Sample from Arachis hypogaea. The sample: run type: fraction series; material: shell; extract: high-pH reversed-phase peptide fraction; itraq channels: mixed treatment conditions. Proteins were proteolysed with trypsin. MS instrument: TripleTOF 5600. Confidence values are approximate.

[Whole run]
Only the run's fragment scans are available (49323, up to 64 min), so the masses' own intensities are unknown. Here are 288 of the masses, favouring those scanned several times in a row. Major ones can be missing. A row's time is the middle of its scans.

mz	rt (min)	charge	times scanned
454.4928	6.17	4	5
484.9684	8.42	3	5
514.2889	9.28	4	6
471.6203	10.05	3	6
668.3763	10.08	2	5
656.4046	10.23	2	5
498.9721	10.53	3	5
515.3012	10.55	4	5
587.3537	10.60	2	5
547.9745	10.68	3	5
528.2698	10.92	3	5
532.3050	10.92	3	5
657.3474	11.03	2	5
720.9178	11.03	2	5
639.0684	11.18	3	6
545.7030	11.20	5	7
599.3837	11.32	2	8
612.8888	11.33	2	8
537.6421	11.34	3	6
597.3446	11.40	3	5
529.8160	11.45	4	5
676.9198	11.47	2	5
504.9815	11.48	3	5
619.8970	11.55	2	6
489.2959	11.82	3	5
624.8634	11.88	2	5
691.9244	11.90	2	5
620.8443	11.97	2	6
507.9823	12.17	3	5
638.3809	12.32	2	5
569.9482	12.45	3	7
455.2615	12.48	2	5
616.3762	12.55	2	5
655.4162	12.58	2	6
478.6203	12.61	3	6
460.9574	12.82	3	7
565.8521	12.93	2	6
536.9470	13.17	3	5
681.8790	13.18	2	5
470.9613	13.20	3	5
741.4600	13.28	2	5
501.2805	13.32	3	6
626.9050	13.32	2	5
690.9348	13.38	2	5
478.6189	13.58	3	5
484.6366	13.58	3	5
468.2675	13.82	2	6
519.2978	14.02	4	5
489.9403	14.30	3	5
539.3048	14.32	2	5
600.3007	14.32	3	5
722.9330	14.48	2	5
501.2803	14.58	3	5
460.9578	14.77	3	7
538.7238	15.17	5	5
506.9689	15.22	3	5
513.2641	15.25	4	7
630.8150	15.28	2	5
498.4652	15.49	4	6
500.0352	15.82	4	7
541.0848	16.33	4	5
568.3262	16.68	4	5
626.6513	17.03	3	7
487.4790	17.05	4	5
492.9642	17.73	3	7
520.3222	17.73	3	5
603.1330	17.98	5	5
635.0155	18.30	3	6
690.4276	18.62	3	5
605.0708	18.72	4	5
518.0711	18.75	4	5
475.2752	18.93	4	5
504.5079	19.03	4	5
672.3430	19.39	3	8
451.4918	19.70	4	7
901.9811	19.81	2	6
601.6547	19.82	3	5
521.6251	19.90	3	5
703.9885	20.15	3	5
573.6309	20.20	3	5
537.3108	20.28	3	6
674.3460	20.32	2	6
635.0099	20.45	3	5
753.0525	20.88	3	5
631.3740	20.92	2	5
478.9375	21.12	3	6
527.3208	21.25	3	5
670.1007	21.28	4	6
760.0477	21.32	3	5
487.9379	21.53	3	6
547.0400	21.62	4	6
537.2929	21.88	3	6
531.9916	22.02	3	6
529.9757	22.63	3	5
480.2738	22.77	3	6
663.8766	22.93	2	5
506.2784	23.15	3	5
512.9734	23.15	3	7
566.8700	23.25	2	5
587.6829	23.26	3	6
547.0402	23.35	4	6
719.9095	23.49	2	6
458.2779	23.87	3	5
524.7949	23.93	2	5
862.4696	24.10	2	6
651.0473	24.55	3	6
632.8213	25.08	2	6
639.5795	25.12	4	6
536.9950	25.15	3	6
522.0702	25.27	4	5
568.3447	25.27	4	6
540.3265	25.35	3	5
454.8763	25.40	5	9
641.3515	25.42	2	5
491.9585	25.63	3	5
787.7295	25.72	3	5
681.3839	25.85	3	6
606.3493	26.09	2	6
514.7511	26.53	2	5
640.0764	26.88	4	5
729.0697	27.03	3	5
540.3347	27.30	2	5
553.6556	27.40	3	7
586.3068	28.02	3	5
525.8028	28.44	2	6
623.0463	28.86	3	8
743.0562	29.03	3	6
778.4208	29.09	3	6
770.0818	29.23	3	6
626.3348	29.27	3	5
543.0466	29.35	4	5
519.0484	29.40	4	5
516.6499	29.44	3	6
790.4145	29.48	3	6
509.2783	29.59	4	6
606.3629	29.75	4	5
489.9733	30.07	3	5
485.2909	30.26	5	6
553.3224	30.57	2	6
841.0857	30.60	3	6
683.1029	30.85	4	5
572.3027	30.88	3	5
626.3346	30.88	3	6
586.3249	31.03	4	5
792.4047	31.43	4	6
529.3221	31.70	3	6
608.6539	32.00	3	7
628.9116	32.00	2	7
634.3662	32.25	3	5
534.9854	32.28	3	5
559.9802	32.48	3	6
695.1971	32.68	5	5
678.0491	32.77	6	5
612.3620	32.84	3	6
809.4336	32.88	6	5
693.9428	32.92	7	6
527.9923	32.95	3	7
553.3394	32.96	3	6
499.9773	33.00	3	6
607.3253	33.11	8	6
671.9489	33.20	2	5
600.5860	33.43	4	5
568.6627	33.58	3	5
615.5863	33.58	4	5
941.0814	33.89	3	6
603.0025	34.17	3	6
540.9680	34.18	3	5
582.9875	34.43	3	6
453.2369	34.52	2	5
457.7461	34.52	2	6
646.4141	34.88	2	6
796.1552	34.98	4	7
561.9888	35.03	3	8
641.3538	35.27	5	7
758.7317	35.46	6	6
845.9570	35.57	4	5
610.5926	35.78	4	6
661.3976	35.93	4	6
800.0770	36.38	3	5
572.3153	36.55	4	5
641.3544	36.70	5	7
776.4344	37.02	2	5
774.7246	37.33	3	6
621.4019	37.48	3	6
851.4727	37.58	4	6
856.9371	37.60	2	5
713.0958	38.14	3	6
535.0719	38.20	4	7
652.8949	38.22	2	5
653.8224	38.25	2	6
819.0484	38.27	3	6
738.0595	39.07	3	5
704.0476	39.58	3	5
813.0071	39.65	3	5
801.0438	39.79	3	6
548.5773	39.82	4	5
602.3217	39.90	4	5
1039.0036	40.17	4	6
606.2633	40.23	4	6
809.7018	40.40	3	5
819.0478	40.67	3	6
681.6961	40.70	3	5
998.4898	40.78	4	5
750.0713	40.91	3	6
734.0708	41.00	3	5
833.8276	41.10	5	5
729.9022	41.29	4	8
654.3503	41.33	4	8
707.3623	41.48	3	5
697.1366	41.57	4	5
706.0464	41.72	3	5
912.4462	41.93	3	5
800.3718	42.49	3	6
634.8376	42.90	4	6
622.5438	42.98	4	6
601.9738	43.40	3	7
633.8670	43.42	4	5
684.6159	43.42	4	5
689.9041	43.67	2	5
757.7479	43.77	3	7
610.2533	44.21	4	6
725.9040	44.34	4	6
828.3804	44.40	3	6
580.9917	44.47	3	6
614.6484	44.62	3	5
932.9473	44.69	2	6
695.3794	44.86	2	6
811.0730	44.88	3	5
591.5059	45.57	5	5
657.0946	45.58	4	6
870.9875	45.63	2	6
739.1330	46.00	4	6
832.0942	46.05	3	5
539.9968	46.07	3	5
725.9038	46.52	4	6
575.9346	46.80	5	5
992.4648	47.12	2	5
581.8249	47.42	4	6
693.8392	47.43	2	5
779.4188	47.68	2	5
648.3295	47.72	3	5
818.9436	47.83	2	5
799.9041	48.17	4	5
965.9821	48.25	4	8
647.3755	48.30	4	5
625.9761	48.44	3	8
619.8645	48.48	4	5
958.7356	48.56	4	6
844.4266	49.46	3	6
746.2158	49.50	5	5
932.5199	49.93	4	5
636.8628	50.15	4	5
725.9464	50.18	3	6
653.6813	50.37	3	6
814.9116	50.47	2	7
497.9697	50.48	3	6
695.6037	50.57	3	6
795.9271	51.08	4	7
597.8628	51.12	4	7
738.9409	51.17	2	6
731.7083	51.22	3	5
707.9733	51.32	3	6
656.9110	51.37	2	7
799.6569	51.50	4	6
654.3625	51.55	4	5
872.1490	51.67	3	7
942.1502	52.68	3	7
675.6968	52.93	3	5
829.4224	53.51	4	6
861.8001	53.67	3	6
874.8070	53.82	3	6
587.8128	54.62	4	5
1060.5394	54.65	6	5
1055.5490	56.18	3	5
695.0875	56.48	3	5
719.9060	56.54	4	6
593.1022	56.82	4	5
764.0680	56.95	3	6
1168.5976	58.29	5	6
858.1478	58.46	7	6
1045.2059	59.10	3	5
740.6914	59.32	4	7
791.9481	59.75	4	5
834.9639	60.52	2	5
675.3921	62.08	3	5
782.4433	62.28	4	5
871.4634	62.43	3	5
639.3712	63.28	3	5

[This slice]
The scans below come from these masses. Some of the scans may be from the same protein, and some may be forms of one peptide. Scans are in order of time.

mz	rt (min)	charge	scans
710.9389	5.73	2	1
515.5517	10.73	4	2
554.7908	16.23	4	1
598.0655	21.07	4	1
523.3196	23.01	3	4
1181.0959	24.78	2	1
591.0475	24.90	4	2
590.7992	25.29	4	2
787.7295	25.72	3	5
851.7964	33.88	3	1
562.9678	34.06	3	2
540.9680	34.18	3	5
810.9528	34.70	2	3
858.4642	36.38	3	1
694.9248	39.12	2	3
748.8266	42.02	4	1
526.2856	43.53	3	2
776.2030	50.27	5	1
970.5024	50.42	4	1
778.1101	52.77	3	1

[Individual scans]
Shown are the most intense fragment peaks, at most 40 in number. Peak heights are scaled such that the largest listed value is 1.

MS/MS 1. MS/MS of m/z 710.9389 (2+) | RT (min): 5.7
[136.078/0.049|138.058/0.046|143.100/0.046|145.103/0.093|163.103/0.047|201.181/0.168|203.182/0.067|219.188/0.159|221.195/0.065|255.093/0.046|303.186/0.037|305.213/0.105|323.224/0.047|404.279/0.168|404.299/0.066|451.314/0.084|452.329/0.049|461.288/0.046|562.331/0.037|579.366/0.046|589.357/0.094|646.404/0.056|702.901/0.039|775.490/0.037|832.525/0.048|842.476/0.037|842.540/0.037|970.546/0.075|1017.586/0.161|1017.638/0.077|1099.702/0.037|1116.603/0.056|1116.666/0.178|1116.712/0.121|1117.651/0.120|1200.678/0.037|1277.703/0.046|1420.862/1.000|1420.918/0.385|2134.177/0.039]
Peak identities: 451.314 -> y_1 +K[iTRAQ8plex]; 579.366 -> y_2 +Q; 775.490 -> y_4 +PV; 832.525 -> y_5 +G; 1017.586 -> y_7 +GQ; 404.279 -> b_1 +[iTRAQ8plex]-V; 589.357 -> b_3 +GQ; 970.546 -> b_7; 1420.862 -> parent
First choice: [iTRAQ8plex]-VGQGPVQK[iTRAQ8plex]
How sure: 0.99
Source protein: Single-stranded DNA-binding protein (Ahy_A02g007483, A0A445ED05)

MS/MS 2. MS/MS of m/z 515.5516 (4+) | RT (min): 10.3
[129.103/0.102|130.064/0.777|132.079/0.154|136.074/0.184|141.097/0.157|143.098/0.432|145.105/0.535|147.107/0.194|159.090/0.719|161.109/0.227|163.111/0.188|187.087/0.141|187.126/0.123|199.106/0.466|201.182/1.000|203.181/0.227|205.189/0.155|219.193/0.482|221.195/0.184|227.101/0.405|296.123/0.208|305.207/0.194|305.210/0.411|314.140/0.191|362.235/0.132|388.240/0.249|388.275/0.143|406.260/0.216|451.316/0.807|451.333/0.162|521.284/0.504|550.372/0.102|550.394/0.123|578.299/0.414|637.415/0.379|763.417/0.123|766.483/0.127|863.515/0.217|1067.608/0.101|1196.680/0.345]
Peak identities: 451.316 -> y_1 +K[iTRAQ8plex]; 550.394 -> y_2 +V; 637.415 -> y_3 +S; 863.515 -> y_5 +PE; 406.260 -> b_1 +[iTRAQ8plex]-T; 521.284 -> b_2 +N[Deamidated]; 578.299 -> b_3 +G; 1196.680 -> b_5 +WK[iTRAQ8plex]; 159.090 -> imm(W); 305.210 -> tag ion
First choice: [iTRAQ8plex]-TN[Deamidated]GWK[iTRAQ8plex]PESVK[iTRAQ8plex]
How sure: 0.99
Source protein: Embryo-specific protein (Ahy_A05g023889, A0A445D4T4)

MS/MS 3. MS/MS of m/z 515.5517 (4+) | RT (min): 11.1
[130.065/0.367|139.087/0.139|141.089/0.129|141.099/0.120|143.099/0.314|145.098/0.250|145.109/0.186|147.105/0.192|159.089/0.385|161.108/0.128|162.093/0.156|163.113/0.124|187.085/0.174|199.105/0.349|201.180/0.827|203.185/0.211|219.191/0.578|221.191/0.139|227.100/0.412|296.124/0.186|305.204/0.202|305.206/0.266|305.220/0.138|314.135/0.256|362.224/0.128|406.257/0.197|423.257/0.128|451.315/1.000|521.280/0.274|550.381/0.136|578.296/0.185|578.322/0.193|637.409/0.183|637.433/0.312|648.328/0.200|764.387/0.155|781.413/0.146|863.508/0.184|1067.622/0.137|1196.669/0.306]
The same precursor as scan 2. Shared peaks include that scan's b_1, b_2, b_3, b_5, y_1, y_2, y_3 and y_5.
Peak identities: 451.315 -> y_1 +K[iTRAQ8plex]; 550.381 -> y_2 +V; 637.409 -> y_3 +S; 863.508 -> y_5 +PE; 406.257 -> b_1 +[iTRAQ8plex]-T; 521.280 -> b_2 +N[Deamidated]; 578.296 -> b_3 +G; 764.387 -> b_4 +W; 1196.669 -> b_5 +K[iTRAQ8plex]; 423.257 -> y_5-H2O²⁺; 159.089 -> imm(W)
First choice: [iTRAQ8plex]-TN[Deamidated]GWK[iTRAQ8plex]PESVK[iTRAQ8plex]
How sure: 0.99
Source protein: Embryo-specific protein (Ahy_A05g023889, A0A445D4T4)

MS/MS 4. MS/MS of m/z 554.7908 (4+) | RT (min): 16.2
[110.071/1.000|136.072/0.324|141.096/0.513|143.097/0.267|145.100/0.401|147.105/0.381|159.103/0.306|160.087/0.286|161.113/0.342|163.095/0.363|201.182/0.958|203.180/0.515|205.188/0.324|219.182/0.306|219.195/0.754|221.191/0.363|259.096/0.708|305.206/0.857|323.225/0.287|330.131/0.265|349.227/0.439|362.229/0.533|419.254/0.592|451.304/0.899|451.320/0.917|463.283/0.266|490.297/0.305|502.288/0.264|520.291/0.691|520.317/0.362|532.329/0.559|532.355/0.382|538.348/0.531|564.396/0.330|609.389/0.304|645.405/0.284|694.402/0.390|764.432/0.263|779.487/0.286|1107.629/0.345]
Peak identities: no ion series assigned
First choice: no peptide assigned

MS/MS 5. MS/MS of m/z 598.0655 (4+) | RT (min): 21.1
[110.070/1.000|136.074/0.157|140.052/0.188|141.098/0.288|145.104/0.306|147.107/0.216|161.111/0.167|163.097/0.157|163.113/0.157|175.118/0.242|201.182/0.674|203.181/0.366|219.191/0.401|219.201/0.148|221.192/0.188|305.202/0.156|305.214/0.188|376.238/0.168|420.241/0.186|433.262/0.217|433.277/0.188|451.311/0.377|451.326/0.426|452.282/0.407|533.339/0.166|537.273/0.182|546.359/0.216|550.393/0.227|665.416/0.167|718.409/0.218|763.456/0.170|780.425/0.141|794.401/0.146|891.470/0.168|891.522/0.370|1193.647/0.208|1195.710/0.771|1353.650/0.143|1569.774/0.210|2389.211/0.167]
Peak identities: 451.311 -> y_1 +K[iTRAQ8plex]; 550.393 -> y_2 +V; 665.416 -> y_3 +D; 452.282 -> b_1 +[iTRAQ8plex]-F; 1193.647 -> b_7; 794.401 -> b_10²⁺ +C[Carbamidomethyl]FS; 533.339 -> b_2-H2O; 1569.774 -> b_10-H2O; 110.070 -> imm(H); 305.214 -> tag ion
First choice: [iTRAQ8plex]-FVIDREEC[Carbamidomethyl]FSHDVK[iTRAQ8plex]
How sure: 0.90
Source protein: GOLD domain-containing protein (Ahy_A07g031016, A0A444YFW0)

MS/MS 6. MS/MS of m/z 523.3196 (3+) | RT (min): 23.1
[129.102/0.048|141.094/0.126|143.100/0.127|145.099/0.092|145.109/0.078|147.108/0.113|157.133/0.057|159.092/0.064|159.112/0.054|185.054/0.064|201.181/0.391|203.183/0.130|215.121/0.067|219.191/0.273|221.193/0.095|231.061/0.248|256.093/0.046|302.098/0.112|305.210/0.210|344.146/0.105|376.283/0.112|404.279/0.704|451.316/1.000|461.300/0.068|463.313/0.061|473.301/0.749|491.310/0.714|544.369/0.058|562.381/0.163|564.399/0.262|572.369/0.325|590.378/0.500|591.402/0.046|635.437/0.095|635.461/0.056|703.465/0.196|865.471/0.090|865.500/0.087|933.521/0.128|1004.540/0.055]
Peak identities: 451.316 -> y_1 +K[iTRAQ8plex]; 564.399 -> y_2 +L; 865.500 -> y_5 +DAD; 590.378 -> b_3 +[iTRAQ8plex]-TLA; 703.465 -> b_4 +I; 1004.540 -> b_7 +DAD; 572.369 -> b_3-H2O; 562.381 -> a_3; 302.098 -> DAD internal; 305.210 -> tag ion
First choice: [iTRAQ8plex]-TLAIDADLK[iTRAQ8plex]
How sure: 0.90
Runners-up: [iTRAQ8plex]-TLAIDDALK[iTRAQ8plex] (prob. 0.05)
Two adjacent residues could be the other way round.
Source protein: AAA+ ATPase domain-containing protein (Ahy_B08g092351, A0A444Y3M6)

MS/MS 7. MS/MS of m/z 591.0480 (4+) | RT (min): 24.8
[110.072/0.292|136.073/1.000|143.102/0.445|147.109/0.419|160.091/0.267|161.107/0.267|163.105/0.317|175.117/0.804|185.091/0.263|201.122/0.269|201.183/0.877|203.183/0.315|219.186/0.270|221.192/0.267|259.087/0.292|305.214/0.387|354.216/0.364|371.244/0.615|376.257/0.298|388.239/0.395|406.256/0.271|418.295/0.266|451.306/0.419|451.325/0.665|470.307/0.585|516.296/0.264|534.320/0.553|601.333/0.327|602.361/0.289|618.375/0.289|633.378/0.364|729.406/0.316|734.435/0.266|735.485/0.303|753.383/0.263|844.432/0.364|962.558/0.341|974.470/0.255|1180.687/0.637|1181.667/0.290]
Peak identities: 175.117 -> y_1 +R; 371.244 -> y_3 +PV; 470.307 -> y_4 +V; 729.406 -> y_7 +GAM; 844.432 -> y_8 +N[Deamidated]; 406.256 -> b_1 +[iTRAQ8plex]-T; 534.320 -> b_2 +Q; 633.378 -> b_3 +V; 734.435 -> b_4 +T; 962.558 -> b_6 +VE; 354.216 -> y_3-NH3; 136.073 -> imm(Y); 305.214 -> tag ion
First choice: [iTRAQ8plex]-TQVTVEYYNDN[Deamidated]GAMVPVR
How sure: 0.98
Source protein: S-adenosylmethionine synthase (Ahy_B06g080772, A0A444YIX8)

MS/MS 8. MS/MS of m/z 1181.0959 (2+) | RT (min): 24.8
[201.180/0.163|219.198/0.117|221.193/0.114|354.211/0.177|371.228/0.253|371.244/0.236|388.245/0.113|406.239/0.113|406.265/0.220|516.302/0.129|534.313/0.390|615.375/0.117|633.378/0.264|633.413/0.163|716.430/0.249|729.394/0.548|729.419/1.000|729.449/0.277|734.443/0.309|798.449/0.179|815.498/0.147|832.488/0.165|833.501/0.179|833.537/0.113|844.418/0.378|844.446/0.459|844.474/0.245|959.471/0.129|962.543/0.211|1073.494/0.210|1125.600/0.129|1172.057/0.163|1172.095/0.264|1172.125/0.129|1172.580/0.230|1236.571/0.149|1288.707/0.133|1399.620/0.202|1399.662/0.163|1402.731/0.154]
The same neutral mass as scan 7, at another charge and at about the same time. The peaks in common include scan 7's b_1, b_2, b_3, b_4, b_6, y_3, y_7 and y_8.
Peak identities: 371.244 -> y_3 +PVR; 729.419 -> y_7; 844.446 -> y_8 +N[Deamidated]; 959.471 -> y_9 +D; 1073.494 -> y_10 +N; 1236.571 -> y_11 +Y; 1399.620 -> y_12 +Y; 406.265 -> b_1 +[iTRAQ8plex]-T; 534.313 -> b_2 +Q; 633.378 -> b_3 +V; 734.443 -> b_4 +T; 833.501 -> b_5 +V; 962.543 -> b_6 +E; 1125.600 -> b_7 +Y; 1402.731 -> b_9 +YN; 354.211 -> y_3-NH3; 516.302 -> b_2-H2O; 615.375 -> b_3-H2O; 716.430 -> b_4-H2O; 815.498 -> b_5-H2O; 1172.095 -> parent-H2O²⁺; 1172.580 -> parent-NH3²⁺
First choice: [iTRAQ8plex]-TQVTVEYYNDN[Deamidated]GAMVPVR
How sure: 0.98
Source protein: S-adenosylmethionine synthase (Ahy_B06g080772, A0A444YIX8)

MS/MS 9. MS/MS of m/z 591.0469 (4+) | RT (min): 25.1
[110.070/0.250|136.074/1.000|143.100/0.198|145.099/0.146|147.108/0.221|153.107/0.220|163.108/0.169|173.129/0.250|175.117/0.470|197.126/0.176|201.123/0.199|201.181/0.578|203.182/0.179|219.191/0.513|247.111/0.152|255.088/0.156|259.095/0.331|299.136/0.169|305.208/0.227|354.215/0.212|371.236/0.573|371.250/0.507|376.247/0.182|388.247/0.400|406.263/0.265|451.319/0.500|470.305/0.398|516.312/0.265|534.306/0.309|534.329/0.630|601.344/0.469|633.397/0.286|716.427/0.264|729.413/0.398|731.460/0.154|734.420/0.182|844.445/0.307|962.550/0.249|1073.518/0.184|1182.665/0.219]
Same precursor as scan 7 and at about the same time. The peaks in common include that scan's b_1, b_2, b_6, y_1, y_3, y_4, y_7 and y_8.
Peak identities: 175.117 -> y_1 +R; 371.236 -> y_3 +PV; 470.305 -> y_4 +V; 601.344 -> y_5 +M; 729.413 -> y_7 +GA; 844.445 -> y_8 +N[Deamidated]; 1073.518 -> y_10 +ND; 406.263 -> b_1 +[iTRAQ8plex]-T; 534.329 -> b_2 +Q; 633.397 -> b_3 +V; 962.550 -> b_6 +TVE; 354.215 -> y_3-NH3; 516.312 -> b_2-H2O; 716.427 -> b_4-H2O; 173.129 -> VT-CO internal; 201.123 -> VT internal; 136.074 -> imm(Y)
First choice: [iTRAQ8plex]-TQVTVEYYNDN[Deamidated]GAMVPVR
How sure: 0.98
Source protein: S-adenosylmethionine synthase (Ahy_B06g080772, A0A444YIX8)

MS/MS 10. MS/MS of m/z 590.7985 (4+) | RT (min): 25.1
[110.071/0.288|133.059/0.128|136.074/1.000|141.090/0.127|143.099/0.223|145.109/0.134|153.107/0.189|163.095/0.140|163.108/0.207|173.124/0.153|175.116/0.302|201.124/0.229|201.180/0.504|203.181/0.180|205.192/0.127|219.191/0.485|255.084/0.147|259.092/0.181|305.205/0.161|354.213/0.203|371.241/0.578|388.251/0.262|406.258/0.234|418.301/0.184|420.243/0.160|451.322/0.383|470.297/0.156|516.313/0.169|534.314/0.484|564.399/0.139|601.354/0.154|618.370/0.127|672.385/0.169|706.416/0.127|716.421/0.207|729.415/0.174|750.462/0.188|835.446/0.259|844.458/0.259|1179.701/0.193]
Relative to scan 9, this peptide measures about 0.99 Da lighter. Shared peaks include scan 9's b_1, y_1, y_3, y_5 and y_7.
Peak identities: 175.116 -> y_1 +R; 371.241 -> y_3 +PV; 601.354 -> y_5 +MV; 672.385 -> y_6 +A; 729.415 -> y_7 +G; 406.258 -> b_1 +[iTRAQ8plex]-T; 534.314 -> b_2 +Q; 354.213 -> y_3-NH3; 516.313 -> b_2-H2O; 716.421 -> b_4-H2O; 136.074 -> imm(Y)
First choice: [iTRAQ8plex]-TQVTVEYYNDNGAMVPVR
How sure: 0.90
Source protein: S-adenosylmethionine synthase (Ahy_B06g080772, A0A444YIX8)

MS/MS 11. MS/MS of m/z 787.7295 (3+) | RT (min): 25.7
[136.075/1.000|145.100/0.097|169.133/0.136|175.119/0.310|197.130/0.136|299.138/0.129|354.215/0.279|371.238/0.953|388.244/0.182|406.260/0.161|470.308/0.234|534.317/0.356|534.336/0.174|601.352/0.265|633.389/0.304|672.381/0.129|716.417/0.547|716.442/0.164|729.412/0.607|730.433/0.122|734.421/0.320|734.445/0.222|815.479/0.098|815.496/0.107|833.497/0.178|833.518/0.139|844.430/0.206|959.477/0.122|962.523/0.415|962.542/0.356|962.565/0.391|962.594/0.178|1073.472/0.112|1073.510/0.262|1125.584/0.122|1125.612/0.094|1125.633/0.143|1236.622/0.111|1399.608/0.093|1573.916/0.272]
Same neutral mass as scan 7, in a different charge state. Shared peaks include scan 7's b_3, b_4, b_6, y_1, y_3, y_4, y_7 and y_8.
Peak identities: 175.119 -> y_1 +R; 371.238 -> y_3 +PV; 470.308 -> y_4 +V; 601.352 -> y_5 +M; 672.381 -> y_6 +A; 729.412 -> y_7 +G; 844.430 -> y_8 +N[Deamidated]; 959.477 -> y_9 +D; 1073.510 -> y_10 +N; 1399.608 -> y_12 +YY; 406.260 -> b_1 +[iTRAQ8plex]-T; 534.317 -> b_2 +Q; 633.389 -> b_3 +V; 734.445 -> b_4 +T; 833.497 -> b_5 +V; 962.542 -> b_6 +E; 1125.612 -> b_7 +Y; 354.215 -> y_3-NH3; 716.417 -> b_4-H2O; 815.496 -> b_5-H2O; 169.133 -> VP-CO internal; 197.130 -> VP internal; 136.075 -> imm(Y)
First choice: [iTRAQ8plex]-TQVTVEYYNDN[Deamidated]GAMVPVR
How sure: 0.99
Source protein: S-adenosylmethionine synthase (Ahy_B06g080772, A0A444YIX8)

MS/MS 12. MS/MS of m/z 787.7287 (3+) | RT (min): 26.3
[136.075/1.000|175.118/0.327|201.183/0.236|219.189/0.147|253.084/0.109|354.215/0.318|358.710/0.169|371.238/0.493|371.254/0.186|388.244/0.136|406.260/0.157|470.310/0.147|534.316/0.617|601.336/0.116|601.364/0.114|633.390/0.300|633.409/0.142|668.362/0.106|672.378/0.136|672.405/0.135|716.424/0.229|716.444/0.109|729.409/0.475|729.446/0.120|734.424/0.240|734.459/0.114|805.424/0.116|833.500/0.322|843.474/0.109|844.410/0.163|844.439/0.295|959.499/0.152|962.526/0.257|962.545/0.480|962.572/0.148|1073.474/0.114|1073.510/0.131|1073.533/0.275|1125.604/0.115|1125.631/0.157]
Same neutral mass as scan 7, in a different charge state, but 2 min later. Recurring here: that scan's b_3, b_4, b_6, y_1, y_3, y_4, y_7 and y_8.
Peak identities: 175.118 -> y_1 +R; 371.238 -> y_3 +PV; 470.310 -> y_4 +V; 672.378 -> y_6 +AM; 729.409 -> y_7 +G; 844.439 -> y_8 +N[Deamidated]; 1073.510 -> y_10 +ND; 406.260 -> b_1 +[iTRAQ8plex]-T; 534.316 -> b_2 +Q; 633.390 -> b_3 +V; 734.424 -> b_4 +T; 833.500 -> b_5 +V; 962.545 -> b_6 +E; 1125.604 -> b_7 +Y; 354.215 -> y_3-NH3; 716.424 -> b_4-H2O; 136.075 -> imm(Y)
First choice: [iTRAQ8plex]-TQVTVEYYNDN[Deamidated]GAMVPVR
How sure: 0.99
Source protein: S-adenosylmethionine synthase (Ahy_B06g080772, A0A444YIX8)

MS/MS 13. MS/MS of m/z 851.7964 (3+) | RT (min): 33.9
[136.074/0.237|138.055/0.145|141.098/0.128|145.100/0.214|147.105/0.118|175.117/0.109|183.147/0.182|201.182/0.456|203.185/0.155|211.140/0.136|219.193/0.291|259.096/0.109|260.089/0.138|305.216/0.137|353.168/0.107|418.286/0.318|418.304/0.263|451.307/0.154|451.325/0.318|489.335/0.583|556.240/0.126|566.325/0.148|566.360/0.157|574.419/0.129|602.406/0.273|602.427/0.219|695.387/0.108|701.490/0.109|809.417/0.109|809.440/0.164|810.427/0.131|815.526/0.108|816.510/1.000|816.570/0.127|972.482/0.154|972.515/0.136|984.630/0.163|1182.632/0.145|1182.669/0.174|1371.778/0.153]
Peak identities: 451.325 -> y_1 +K[iTRAQ8plex]; 695.387 -> y_3 +ED; 809.440 -> y_4 +N; 972.482 -> y_5 +Y; 1182.632 -> y_7 +PL; 418.304 -> b_1 +[iTRAQ8plex]-L; 489.335 -> b_2 +A; 602.427 -> b_3 +I; 701.490 -> b_4 +V; 816.510 -> b_5 +D; 574.419 -> a_3; 260.089 -> SGD internal; 556.240 -> PASGDQ internal; 136.074 -> imm(Y); 305.216 -> tag ion
First choice: [iTRAQ8plex]-LAIVDPASGDQPLYNEDK[iTRAQ8plex]
How sure: 0.99
Source protein: asparagine synthase (glutamine-hydrolyzing) (Ahy_A01g004386, A0A445EVY7)

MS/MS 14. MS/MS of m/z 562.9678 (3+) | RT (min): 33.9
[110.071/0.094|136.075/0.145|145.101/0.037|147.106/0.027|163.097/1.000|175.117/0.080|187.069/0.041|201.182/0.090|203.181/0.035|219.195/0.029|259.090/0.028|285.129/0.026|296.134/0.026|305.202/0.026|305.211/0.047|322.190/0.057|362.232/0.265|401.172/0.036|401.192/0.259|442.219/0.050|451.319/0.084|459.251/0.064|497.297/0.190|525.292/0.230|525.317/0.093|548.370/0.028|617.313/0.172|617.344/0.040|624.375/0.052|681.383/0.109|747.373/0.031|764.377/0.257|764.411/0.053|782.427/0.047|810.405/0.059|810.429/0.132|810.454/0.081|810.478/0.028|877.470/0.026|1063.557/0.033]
Peak identities: 175.117 -> y_1 +R; 322.190 -> y_2 +F; 459.251 -> y_3 +H; 617.313 -> y_5 +GT; 764.377 -> y_6 +F; 877.470 -> y_7 +I; 362.232 -> b_1 +[iTRAQ8plex]-G; 525.292 -> b_2 +Y; 624.375 -> b_3 +V; 681.383 -> b_4 +G; 810.429 -> b_5 +E; 442.219 -> y_3-NH3; 497.297 -> a_2; 782.427 -> a_5; 187.069 -> GE internal; 296.134 -> GTH internal; 110.071 -> imm(H); 136.075 -> imm(Y); 305.211 -> tag ion
First choice: [iTRAQ8plex]-GYVGEIFGTHFR
How sure: 0.99
Source protein: Homogentisate 1,2-dioxygenase (Ahy_B03g066231, A0A445A3H1)

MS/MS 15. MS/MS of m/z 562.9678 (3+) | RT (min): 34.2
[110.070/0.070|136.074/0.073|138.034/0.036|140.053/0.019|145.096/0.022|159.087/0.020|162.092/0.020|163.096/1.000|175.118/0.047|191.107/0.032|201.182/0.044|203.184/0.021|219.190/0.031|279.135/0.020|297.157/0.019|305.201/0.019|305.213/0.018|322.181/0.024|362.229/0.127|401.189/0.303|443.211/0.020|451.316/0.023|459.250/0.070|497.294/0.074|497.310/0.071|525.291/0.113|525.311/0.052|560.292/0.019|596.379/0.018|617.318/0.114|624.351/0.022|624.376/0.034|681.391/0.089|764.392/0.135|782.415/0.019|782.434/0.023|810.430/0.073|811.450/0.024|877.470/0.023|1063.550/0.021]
The same precursor as scan 14 and at about the same time. The peaks in common include scan 14's b_3, b_4, b_5, y_1, y_3, y_5, y_6 and y_7.
Peak identities: 175.118 -> y_1 +R; 459.250 -> y_3 +HF; 560.292 -> y_4 +T; 617.318 -> y_5 +G; 764.392 -> y_6 +F; 877.470 -> y_7 +I; 1063.550 -> y_9 +GE; 362.229 -> b_1 +[iTRAQ8plex]-G; 525.291 -> b_2 +Y; 624.376 -> b_3 +V; 681.391 -> b_4 +G; 810.430 -> b_5 +E; 497.310 -> a_2; 596.379 -> a_3; 782.434 -> a_5; 110.070 -> imm(H); 136.074 -> imm(Y); 305.213 -> tag ion
First choice: [iTRAQ8plex]-GYVGEIFGTHFR
How sure: 0.99
Source protein: Homogentisate 1,2-dioxygenase (Ahy_B03g066231, A0A445A3H1)

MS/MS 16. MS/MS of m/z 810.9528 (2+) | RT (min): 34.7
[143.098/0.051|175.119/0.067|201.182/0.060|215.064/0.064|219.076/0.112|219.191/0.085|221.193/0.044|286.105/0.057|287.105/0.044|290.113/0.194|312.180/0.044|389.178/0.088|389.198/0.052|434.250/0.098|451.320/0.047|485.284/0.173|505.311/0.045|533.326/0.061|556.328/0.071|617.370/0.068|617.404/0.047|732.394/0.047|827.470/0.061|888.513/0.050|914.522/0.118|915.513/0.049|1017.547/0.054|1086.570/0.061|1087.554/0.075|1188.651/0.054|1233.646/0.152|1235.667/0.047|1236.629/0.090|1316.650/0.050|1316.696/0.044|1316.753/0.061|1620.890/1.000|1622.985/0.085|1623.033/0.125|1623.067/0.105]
Peak identities: 175.119 -> y_1 +R; 617.370 -> y_5; 732.394 -> y_6 +D; 888.513 -> y_8 +GV; 1017.547 -> y_9 +E; 434.250 -> b_1 +[iTRAQ8plex]-E; 533.326 -> b_2 +V; 1620.890 -> parent
First choice: [iTRAQ8plex]-EVAEGVDLMVVR
How sure: 0.90
Source protein: Isopropylmalate dehydrogenase-like domain-containing protein (Ahy_A07g034604, A0A445CCC7)

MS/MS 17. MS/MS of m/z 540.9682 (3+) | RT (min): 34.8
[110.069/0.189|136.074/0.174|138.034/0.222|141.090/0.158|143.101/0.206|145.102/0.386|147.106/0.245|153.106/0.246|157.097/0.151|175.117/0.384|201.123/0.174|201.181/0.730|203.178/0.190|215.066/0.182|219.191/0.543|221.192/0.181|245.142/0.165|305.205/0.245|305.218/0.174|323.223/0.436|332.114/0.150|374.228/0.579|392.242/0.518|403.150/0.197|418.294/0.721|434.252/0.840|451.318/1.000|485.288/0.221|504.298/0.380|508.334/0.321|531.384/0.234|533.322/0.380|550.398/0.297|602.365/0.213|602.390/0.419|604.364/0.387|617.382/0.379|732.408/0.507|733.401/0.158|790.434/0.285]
The same neutral mass as scan 16, in a different charge state and at about the same time. Recurring here: scan 16's b_1, b_2, y_1, y_5 and y_6.
Peak identities: 175.117 -> y_1 +R; 504.298 -> y_4 +MVV; 617.382 -> y_5 +L; 732.408 -> y_6 +D; 434.252 -> b_1 +[iTRAQ8plex]-E; 533.322 -> b_2 +V; 604.364 -> b_3 +A; 733.401 -> b_4 +E; 790.434 -> b_5 +G
First choice: [iTRAQ8plex]-EVAEGVDLMVVR
How sure: 0.99
Source protein: Isopropylmalate dehydrogenase-like domain-containing protein (Ahy_A07g034604, A0A445CCC7)

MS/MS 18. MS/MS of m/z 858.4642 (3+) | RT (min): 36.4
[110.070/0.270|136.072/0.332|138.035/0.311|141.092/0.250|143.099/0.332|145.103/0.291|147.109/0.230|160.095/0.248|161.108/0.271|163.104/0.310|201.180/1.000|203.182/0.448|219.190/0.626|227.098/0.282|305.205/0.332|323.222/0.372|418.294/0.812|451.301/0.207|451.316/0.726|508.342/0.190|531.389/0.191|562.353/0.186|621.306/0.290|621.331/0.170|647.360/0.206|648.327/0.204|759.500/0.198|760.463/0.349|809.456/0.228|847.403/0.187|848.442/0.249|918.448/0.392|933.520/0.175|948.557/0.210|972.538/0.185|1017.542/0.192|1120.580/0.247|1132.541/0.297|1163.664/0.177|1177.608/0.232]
Peak identities: 451.316 -> y_1 +K[iTRAQ8plex]; 508.342 -> y_2 +G; 418.294 -> b_1 +[iTRAQ8plex]-I; 531.389 -> b_2 +I; 759.500 -> b_4 +ID; 110.070 -> imm(H)
First choice: [iTRAQ8plex]-IIIDTYGGWGAHGGGAFSGK[iTRAQ8plex] with an M+1 precursor
How sure: 0.55
Runners-up: anything else (prob. 0.45)
Source protein: S-adenosylmethionine synthase (Ahy_B06g080772, A0A444YIX8), if the peptide is right

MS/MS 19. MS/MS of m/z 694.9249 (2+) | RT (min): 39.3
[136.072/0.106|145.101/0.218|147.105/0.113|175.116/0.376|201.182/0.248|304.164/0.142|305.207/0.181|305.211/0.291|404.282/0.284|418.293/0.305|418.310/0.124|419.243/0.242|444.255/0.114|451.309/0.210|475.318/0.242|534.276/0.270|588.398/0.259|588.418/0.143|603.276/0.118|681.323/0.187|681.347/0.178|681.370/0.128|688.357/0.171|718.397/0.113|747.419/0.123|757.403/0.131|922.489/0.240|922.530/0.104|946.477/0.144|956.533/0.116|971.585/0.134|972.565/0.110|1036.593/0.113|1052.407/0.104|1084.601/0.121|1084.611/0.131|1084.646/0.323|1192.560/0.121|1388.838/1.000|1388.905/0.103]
Peak identities: 175.116 -> y_1 +R; 688.357 -> y_6; 418.293 -> b_1 +[iTRAQ8plex]-L; 475.318 -> b_2 +G; 588.398 -> b_3 +L; 1388.838 -> parent; 305.211 -> tag ion
First choice: [iTRAQ8plex]-LGLIPLTSDR
How sure: 0.75
Runners-up: anything else (prob. 0.25)
Source protein: DNA-directed RNA polymerase RpoA/D/Rpb3-type domain-containing protein (Ahy_A04g020182, A0A444ZJ00), if the peptide is right

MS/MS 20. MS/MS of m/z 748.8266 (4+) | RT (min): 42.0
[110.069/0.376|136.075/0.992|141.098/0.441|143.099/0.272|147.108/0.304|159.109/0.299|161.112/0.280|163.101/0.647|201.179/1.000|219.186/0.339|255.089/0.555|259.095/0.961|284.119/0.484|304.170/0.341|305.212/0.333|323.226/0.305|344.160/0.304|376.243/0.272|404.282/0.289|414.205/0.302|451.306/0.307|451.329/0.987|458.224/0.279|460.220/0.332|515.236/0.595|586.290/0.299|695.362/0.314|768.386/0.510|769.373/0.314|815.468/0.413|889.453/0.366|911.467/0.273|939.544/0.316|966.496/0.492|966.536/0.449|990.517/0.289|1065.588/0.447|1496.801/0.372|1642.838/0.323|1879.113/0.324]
Peak identities: no ion series assigned
First choice: no confident match

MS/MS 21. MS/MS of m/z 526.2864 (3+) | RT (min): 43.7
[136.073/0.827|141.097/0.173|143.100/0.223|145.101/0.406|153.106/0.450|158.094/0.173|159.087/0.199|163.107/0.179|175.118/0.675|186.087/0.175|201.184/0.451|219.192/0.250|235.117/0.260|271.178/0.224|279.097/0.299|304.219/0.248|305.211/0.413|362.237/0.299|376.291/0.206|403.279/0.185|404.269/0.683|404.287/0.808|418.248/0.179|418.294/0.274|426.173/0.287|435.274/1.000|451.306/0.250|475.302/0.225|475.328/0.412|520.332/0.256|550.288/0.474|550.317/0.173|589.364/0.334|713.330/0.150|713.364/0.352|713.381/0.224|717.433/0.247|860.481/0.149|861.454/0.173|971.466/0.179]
Peak identities: 175.118 -> y_1 +R; 435.274 -> y_3 +FI; 550.288 -> y_4 +D; 713.364 -> y_5 +Y; 404.287 -> b_1 +[iTRAQ8plex]-V; 475.328 -> b_2 +A; 589.364 -> b_3 +N; 717.433 -> b_4 +Q; 158.094 -> y_1-NH3; 271.178 -> y_2-NH3; 418.248 -> y_3-NH3; 971.466 -> y_7-NH3; 376.291 -> a_1
First choice: [iTRAQ8plex]-VANQFYDFIR
How sure: 0.99
Source protein: Uncharacterized protein (Ahy_A03g011677, A0A445DRF1)

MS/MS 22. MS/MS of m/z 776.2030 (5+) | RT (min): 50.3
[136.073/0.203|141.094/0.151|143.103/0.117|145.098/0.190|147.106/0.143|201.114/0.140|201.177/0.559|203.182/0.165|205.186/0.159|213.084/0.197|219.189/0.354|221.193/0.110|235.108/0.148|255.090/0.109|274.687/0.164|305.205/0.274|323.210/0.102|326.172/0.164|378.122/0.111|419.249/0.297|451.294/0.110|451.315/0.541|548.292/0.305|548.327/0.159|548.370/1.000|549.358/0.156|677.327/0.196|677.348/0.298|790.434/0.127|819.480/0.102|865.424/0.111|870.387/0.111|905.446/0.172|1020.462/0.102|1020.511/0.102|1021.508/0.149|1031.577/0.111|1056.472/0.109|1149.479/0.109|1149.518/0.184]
Peak identities: 451.315 -> y_1 +K[iTRAQ8plex]; 548.370 -> y_2 +P; 274.687 -> y_2²⁺; 819.480 -> y_5 +GVD; 419.249 -> b_1 +[iTRAQ8plex]-N; 548.292 -> b_2 +E; 677.348 -> b_3 +E; 790.434 -> b_4 +L; 905.446 -> b_5 +D; 1020.462 -> b_6 +D; 1149.518 -> b_7 +E; 213.084 -> PD internal
First choice: [iTRAQ8plex]-NEELDDEFDDFLGSK[iTRAQ8plex]PDLELQGVDPK[iTRAQ8plex]
How sure: 0.90
Source protein: Single-stranded DNA-binding protein (Ahy_A02g007483, A0A445ED05)

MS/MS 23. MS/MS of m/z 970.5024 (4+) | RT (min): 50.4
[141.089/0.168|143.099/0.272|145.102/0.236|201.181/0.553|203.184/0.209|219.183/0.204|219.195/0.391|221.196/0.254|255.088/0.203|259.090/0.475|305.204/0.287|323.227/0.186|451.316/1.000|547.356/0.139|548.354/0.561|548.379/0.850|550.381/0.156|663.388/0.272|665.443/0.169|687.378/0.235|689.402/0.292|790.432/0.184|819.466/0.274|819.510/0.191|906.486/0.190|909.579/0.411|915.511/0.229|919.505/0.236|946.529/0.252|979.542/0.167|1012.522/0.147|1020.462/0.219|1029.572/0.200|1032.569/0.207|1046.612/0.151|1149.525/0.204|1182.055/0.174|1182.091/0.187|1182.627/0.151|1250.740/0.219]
Peak identities: 451.316 -> y_1 +K[iTRAQ8plex]; 548.379 -> y_2 +P; 663.388 -> y_3 +D; 790.432 -> b_4; 1020.462 -> b_6 +DD; 1149.525 -> b_7 +E; 1182.091 -> b_15²⁺
First choice: [iTRAQ8plex]-NEELDDEFDDFLGSK[iTRAQ8plex]PDLELQGVDPK[iTRAQ8plex] with an M+2 precursor
How sure: 0.80
Runners-up: [iTRAQ8plex]-NEELDDEFDDFLGSK[iTRAQ8plex]PDLELQ[Deamidated]GVDPK[iTRAQ8plex] with an M+1 precursor (prob. 0.05); anything else (prob. 0.15)
Deamidation and a 13C precursor both add about 1 Da.
Source protein: Single-stranded DNA-binding protein (Ahy_A02g007483, A0A445ED05)

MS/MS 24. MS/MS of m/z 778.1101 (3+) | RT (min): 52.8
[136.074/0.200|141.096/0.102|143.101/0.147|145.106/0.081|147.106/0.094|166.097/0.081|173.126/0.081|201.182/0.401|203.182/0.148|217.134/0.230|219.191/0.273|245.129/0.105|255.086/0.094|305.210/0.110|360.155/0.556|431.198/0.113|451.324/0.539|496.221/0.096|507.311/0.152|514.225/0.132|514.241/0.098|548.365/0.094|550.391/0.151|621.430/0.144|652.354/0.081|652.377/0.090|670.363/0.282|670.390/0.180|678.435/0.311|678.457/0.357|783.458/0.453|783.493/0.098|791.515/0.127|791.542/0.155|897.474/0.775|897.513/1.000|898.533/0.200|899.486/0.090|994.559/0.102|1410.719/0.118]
Peak identities: 451.324 -> y_1 +K[iTRAQ8plex]; 550.391 -> y_2 +V; 621.430 -> y_3 +A; 678.435 -> y_4 +G; 791.542 -> y_5 +L; 507.311 -> b_2 +[iTRAQ8plex]-TT; 670.363 -> b_3 +Y; 783.458 -> b_4 +L; 897.513 -> b_5 +N; 994.559 -> b_6 +P; 652.354 -> b_3-H2O; 1410.719 -> b_10-H2O; 217.134 -> PF-CO internal; 245.129 -> PF internal; 360.155 -> PFD internal; 431.198 -> PFDA internal; 136.074 -> imm(Y)
First choice: [iTRAQ8plex]-TTYLNPFDATLLGAVK[iTRAQ8plex]
How sure: 0.99
Source protein: Subtilisin-like protease (Ahy_A04g020354, A0A445DHJ8)

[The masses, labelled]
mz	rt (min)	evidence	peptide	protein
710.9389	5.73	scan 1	[iTRAQ8plex]-VGQGPVQK[iTRAQ8plex]	Single-stranded DNA-binding protein (A0A445ED05)
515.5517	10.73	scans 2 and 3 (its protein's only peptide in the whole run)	[iTRAQ8plex]-TN[Deamidated]GWK[iTRAQ8plex]PESVK[iTRAQ8plex]	Embryo-specific protein (A0A445D4T4) (rests on one peptide)
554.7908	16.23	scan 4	unknown	-
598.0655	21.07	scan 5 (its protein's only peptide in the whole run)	[iTRAQ8plex]-FVIDREEC[Carbamidomethyl]FSHDVK[iTRAQ8plex]	GOLD domain-containing protein (A0A444YFW0) (rests on one peptide)
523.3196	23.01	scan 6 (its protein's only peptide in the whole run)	[iTRAQ8plex]-TLAIDADLK[iTRAQ8plex]	AAA+ ATPase domain-containing protein (A0A444Y3M6) (rests on one peptide)
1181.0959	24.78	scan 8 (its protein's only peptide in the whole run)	[iTRAQ8plex]-TQVTVEYYNDN[Deamidated]GAMVPVR	S-adenosylmethionine synthase (A0A444YIX8) (rests on one peptide)
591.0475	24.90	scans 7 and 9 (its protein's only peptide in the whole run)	[iTRAQ8plex]-TQVTVEYYNDN[Deamidated]GAMVPVR	S-adenosylmethionine synthase (A0A444YIX8) (rests on one peptide)
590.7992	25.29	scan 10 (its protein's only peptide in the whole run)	[iTRAQ8plex]-TQVTVEYYNDNGAMVPVR	S-adenosylmethionine synthase (A0A444YIX8) (rests on one peptide)
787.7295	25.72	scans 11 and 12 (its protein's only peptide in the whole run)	[iTRAQ8plex]-TQVTVEYYNDN[Deamidated]GAMVPVR	S-adenosylmethionine synthase (A0A444YIX8) (rests on one peptide)
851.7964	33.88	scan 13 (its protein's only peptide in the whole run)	[iTRAQ8plex]-LAIVDPASGDQPLYNEDK[iTRAQ8plex]	asparagine synthase (glutamine-hydrolyzing) (A0A445EVY7) (rests on one peptide)
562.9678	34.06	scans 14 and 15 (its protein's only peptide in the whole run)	[iTRAQ8plex]-GYVGEIFGTHFR	Homogentisate 1,2-dioxygenase (A0A445A3H1) (rests on one peptide)
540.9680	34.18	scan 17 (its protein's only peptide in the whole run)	[iTRAQ8plex]-EVAEGVDLMVVR	Isopropylmalate dehydrogenase-like domain-containing protein (A0A445CCC7) (rests on one peptide)
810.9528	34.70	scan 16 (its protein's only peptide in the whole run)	[iTRAQ8plex]-EVAEGVDLMVVR	Isopropylmalate dehydrogenase-like domain-containing protein (A0A445CCC7) (rests on one peptide)
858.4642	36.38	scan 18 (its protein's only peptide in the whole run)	[iTRAQ8plex]-IIIDTYGGWGAHGGGAFSGK[iTRAQ8plex] with an M+1 precursor (uncertain)	S-adenosylmethionine synthase (A0A444YIX8), if the peptide is right (rests on one peptide)
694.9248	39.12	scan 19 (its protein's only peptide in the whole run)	[iTRAQ8plex]-LGLIPLTSDR (uncertain)	DNA-directed RNA polymerase RpoA/D/Rpb3-type domain-containing protein (A0A444ZJ00), if the peptide is right (rests on one peptide)
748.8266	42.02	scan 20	unknown	-
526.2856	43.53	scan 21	[iTRAQ8plex]-VANQFYDFIR	Uncharacterized protein (A0A445DRF1)
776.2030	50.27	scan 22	[iTRAQ8plex]-NEELDDEFDDFLGSK[iTRAQ8plex]PDLELQGVDPK[iTRAQ8plex]	Single-stranded DNA-binding protein (A0A445ED05)
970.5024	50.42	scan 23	[iTRAQ8plex]-NEELDDEFDDFLGSK[iTRAQ8plex]PDLELQGVDPK[iTRAQ8plex] with an M+2 precursor (uncertain)	Single-stranded DNA-binding protein (A0A445ED05)
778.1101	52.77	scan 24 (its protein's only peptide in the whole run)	[iTRAQ8plex]-TTYLNPFDATLLGAVK[iTRAQ8plex]	Subtilisin-like protease (A0A445DHJ8) (rests on one peptide)

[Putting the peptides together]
- Scans 1, 22 and 23: 2 peptides of Single-stranded DNA-binding protein (Ahy_A02g007483, A0A445ED05). These scans cover residues 145-170 and 187-194 of its 308 residues.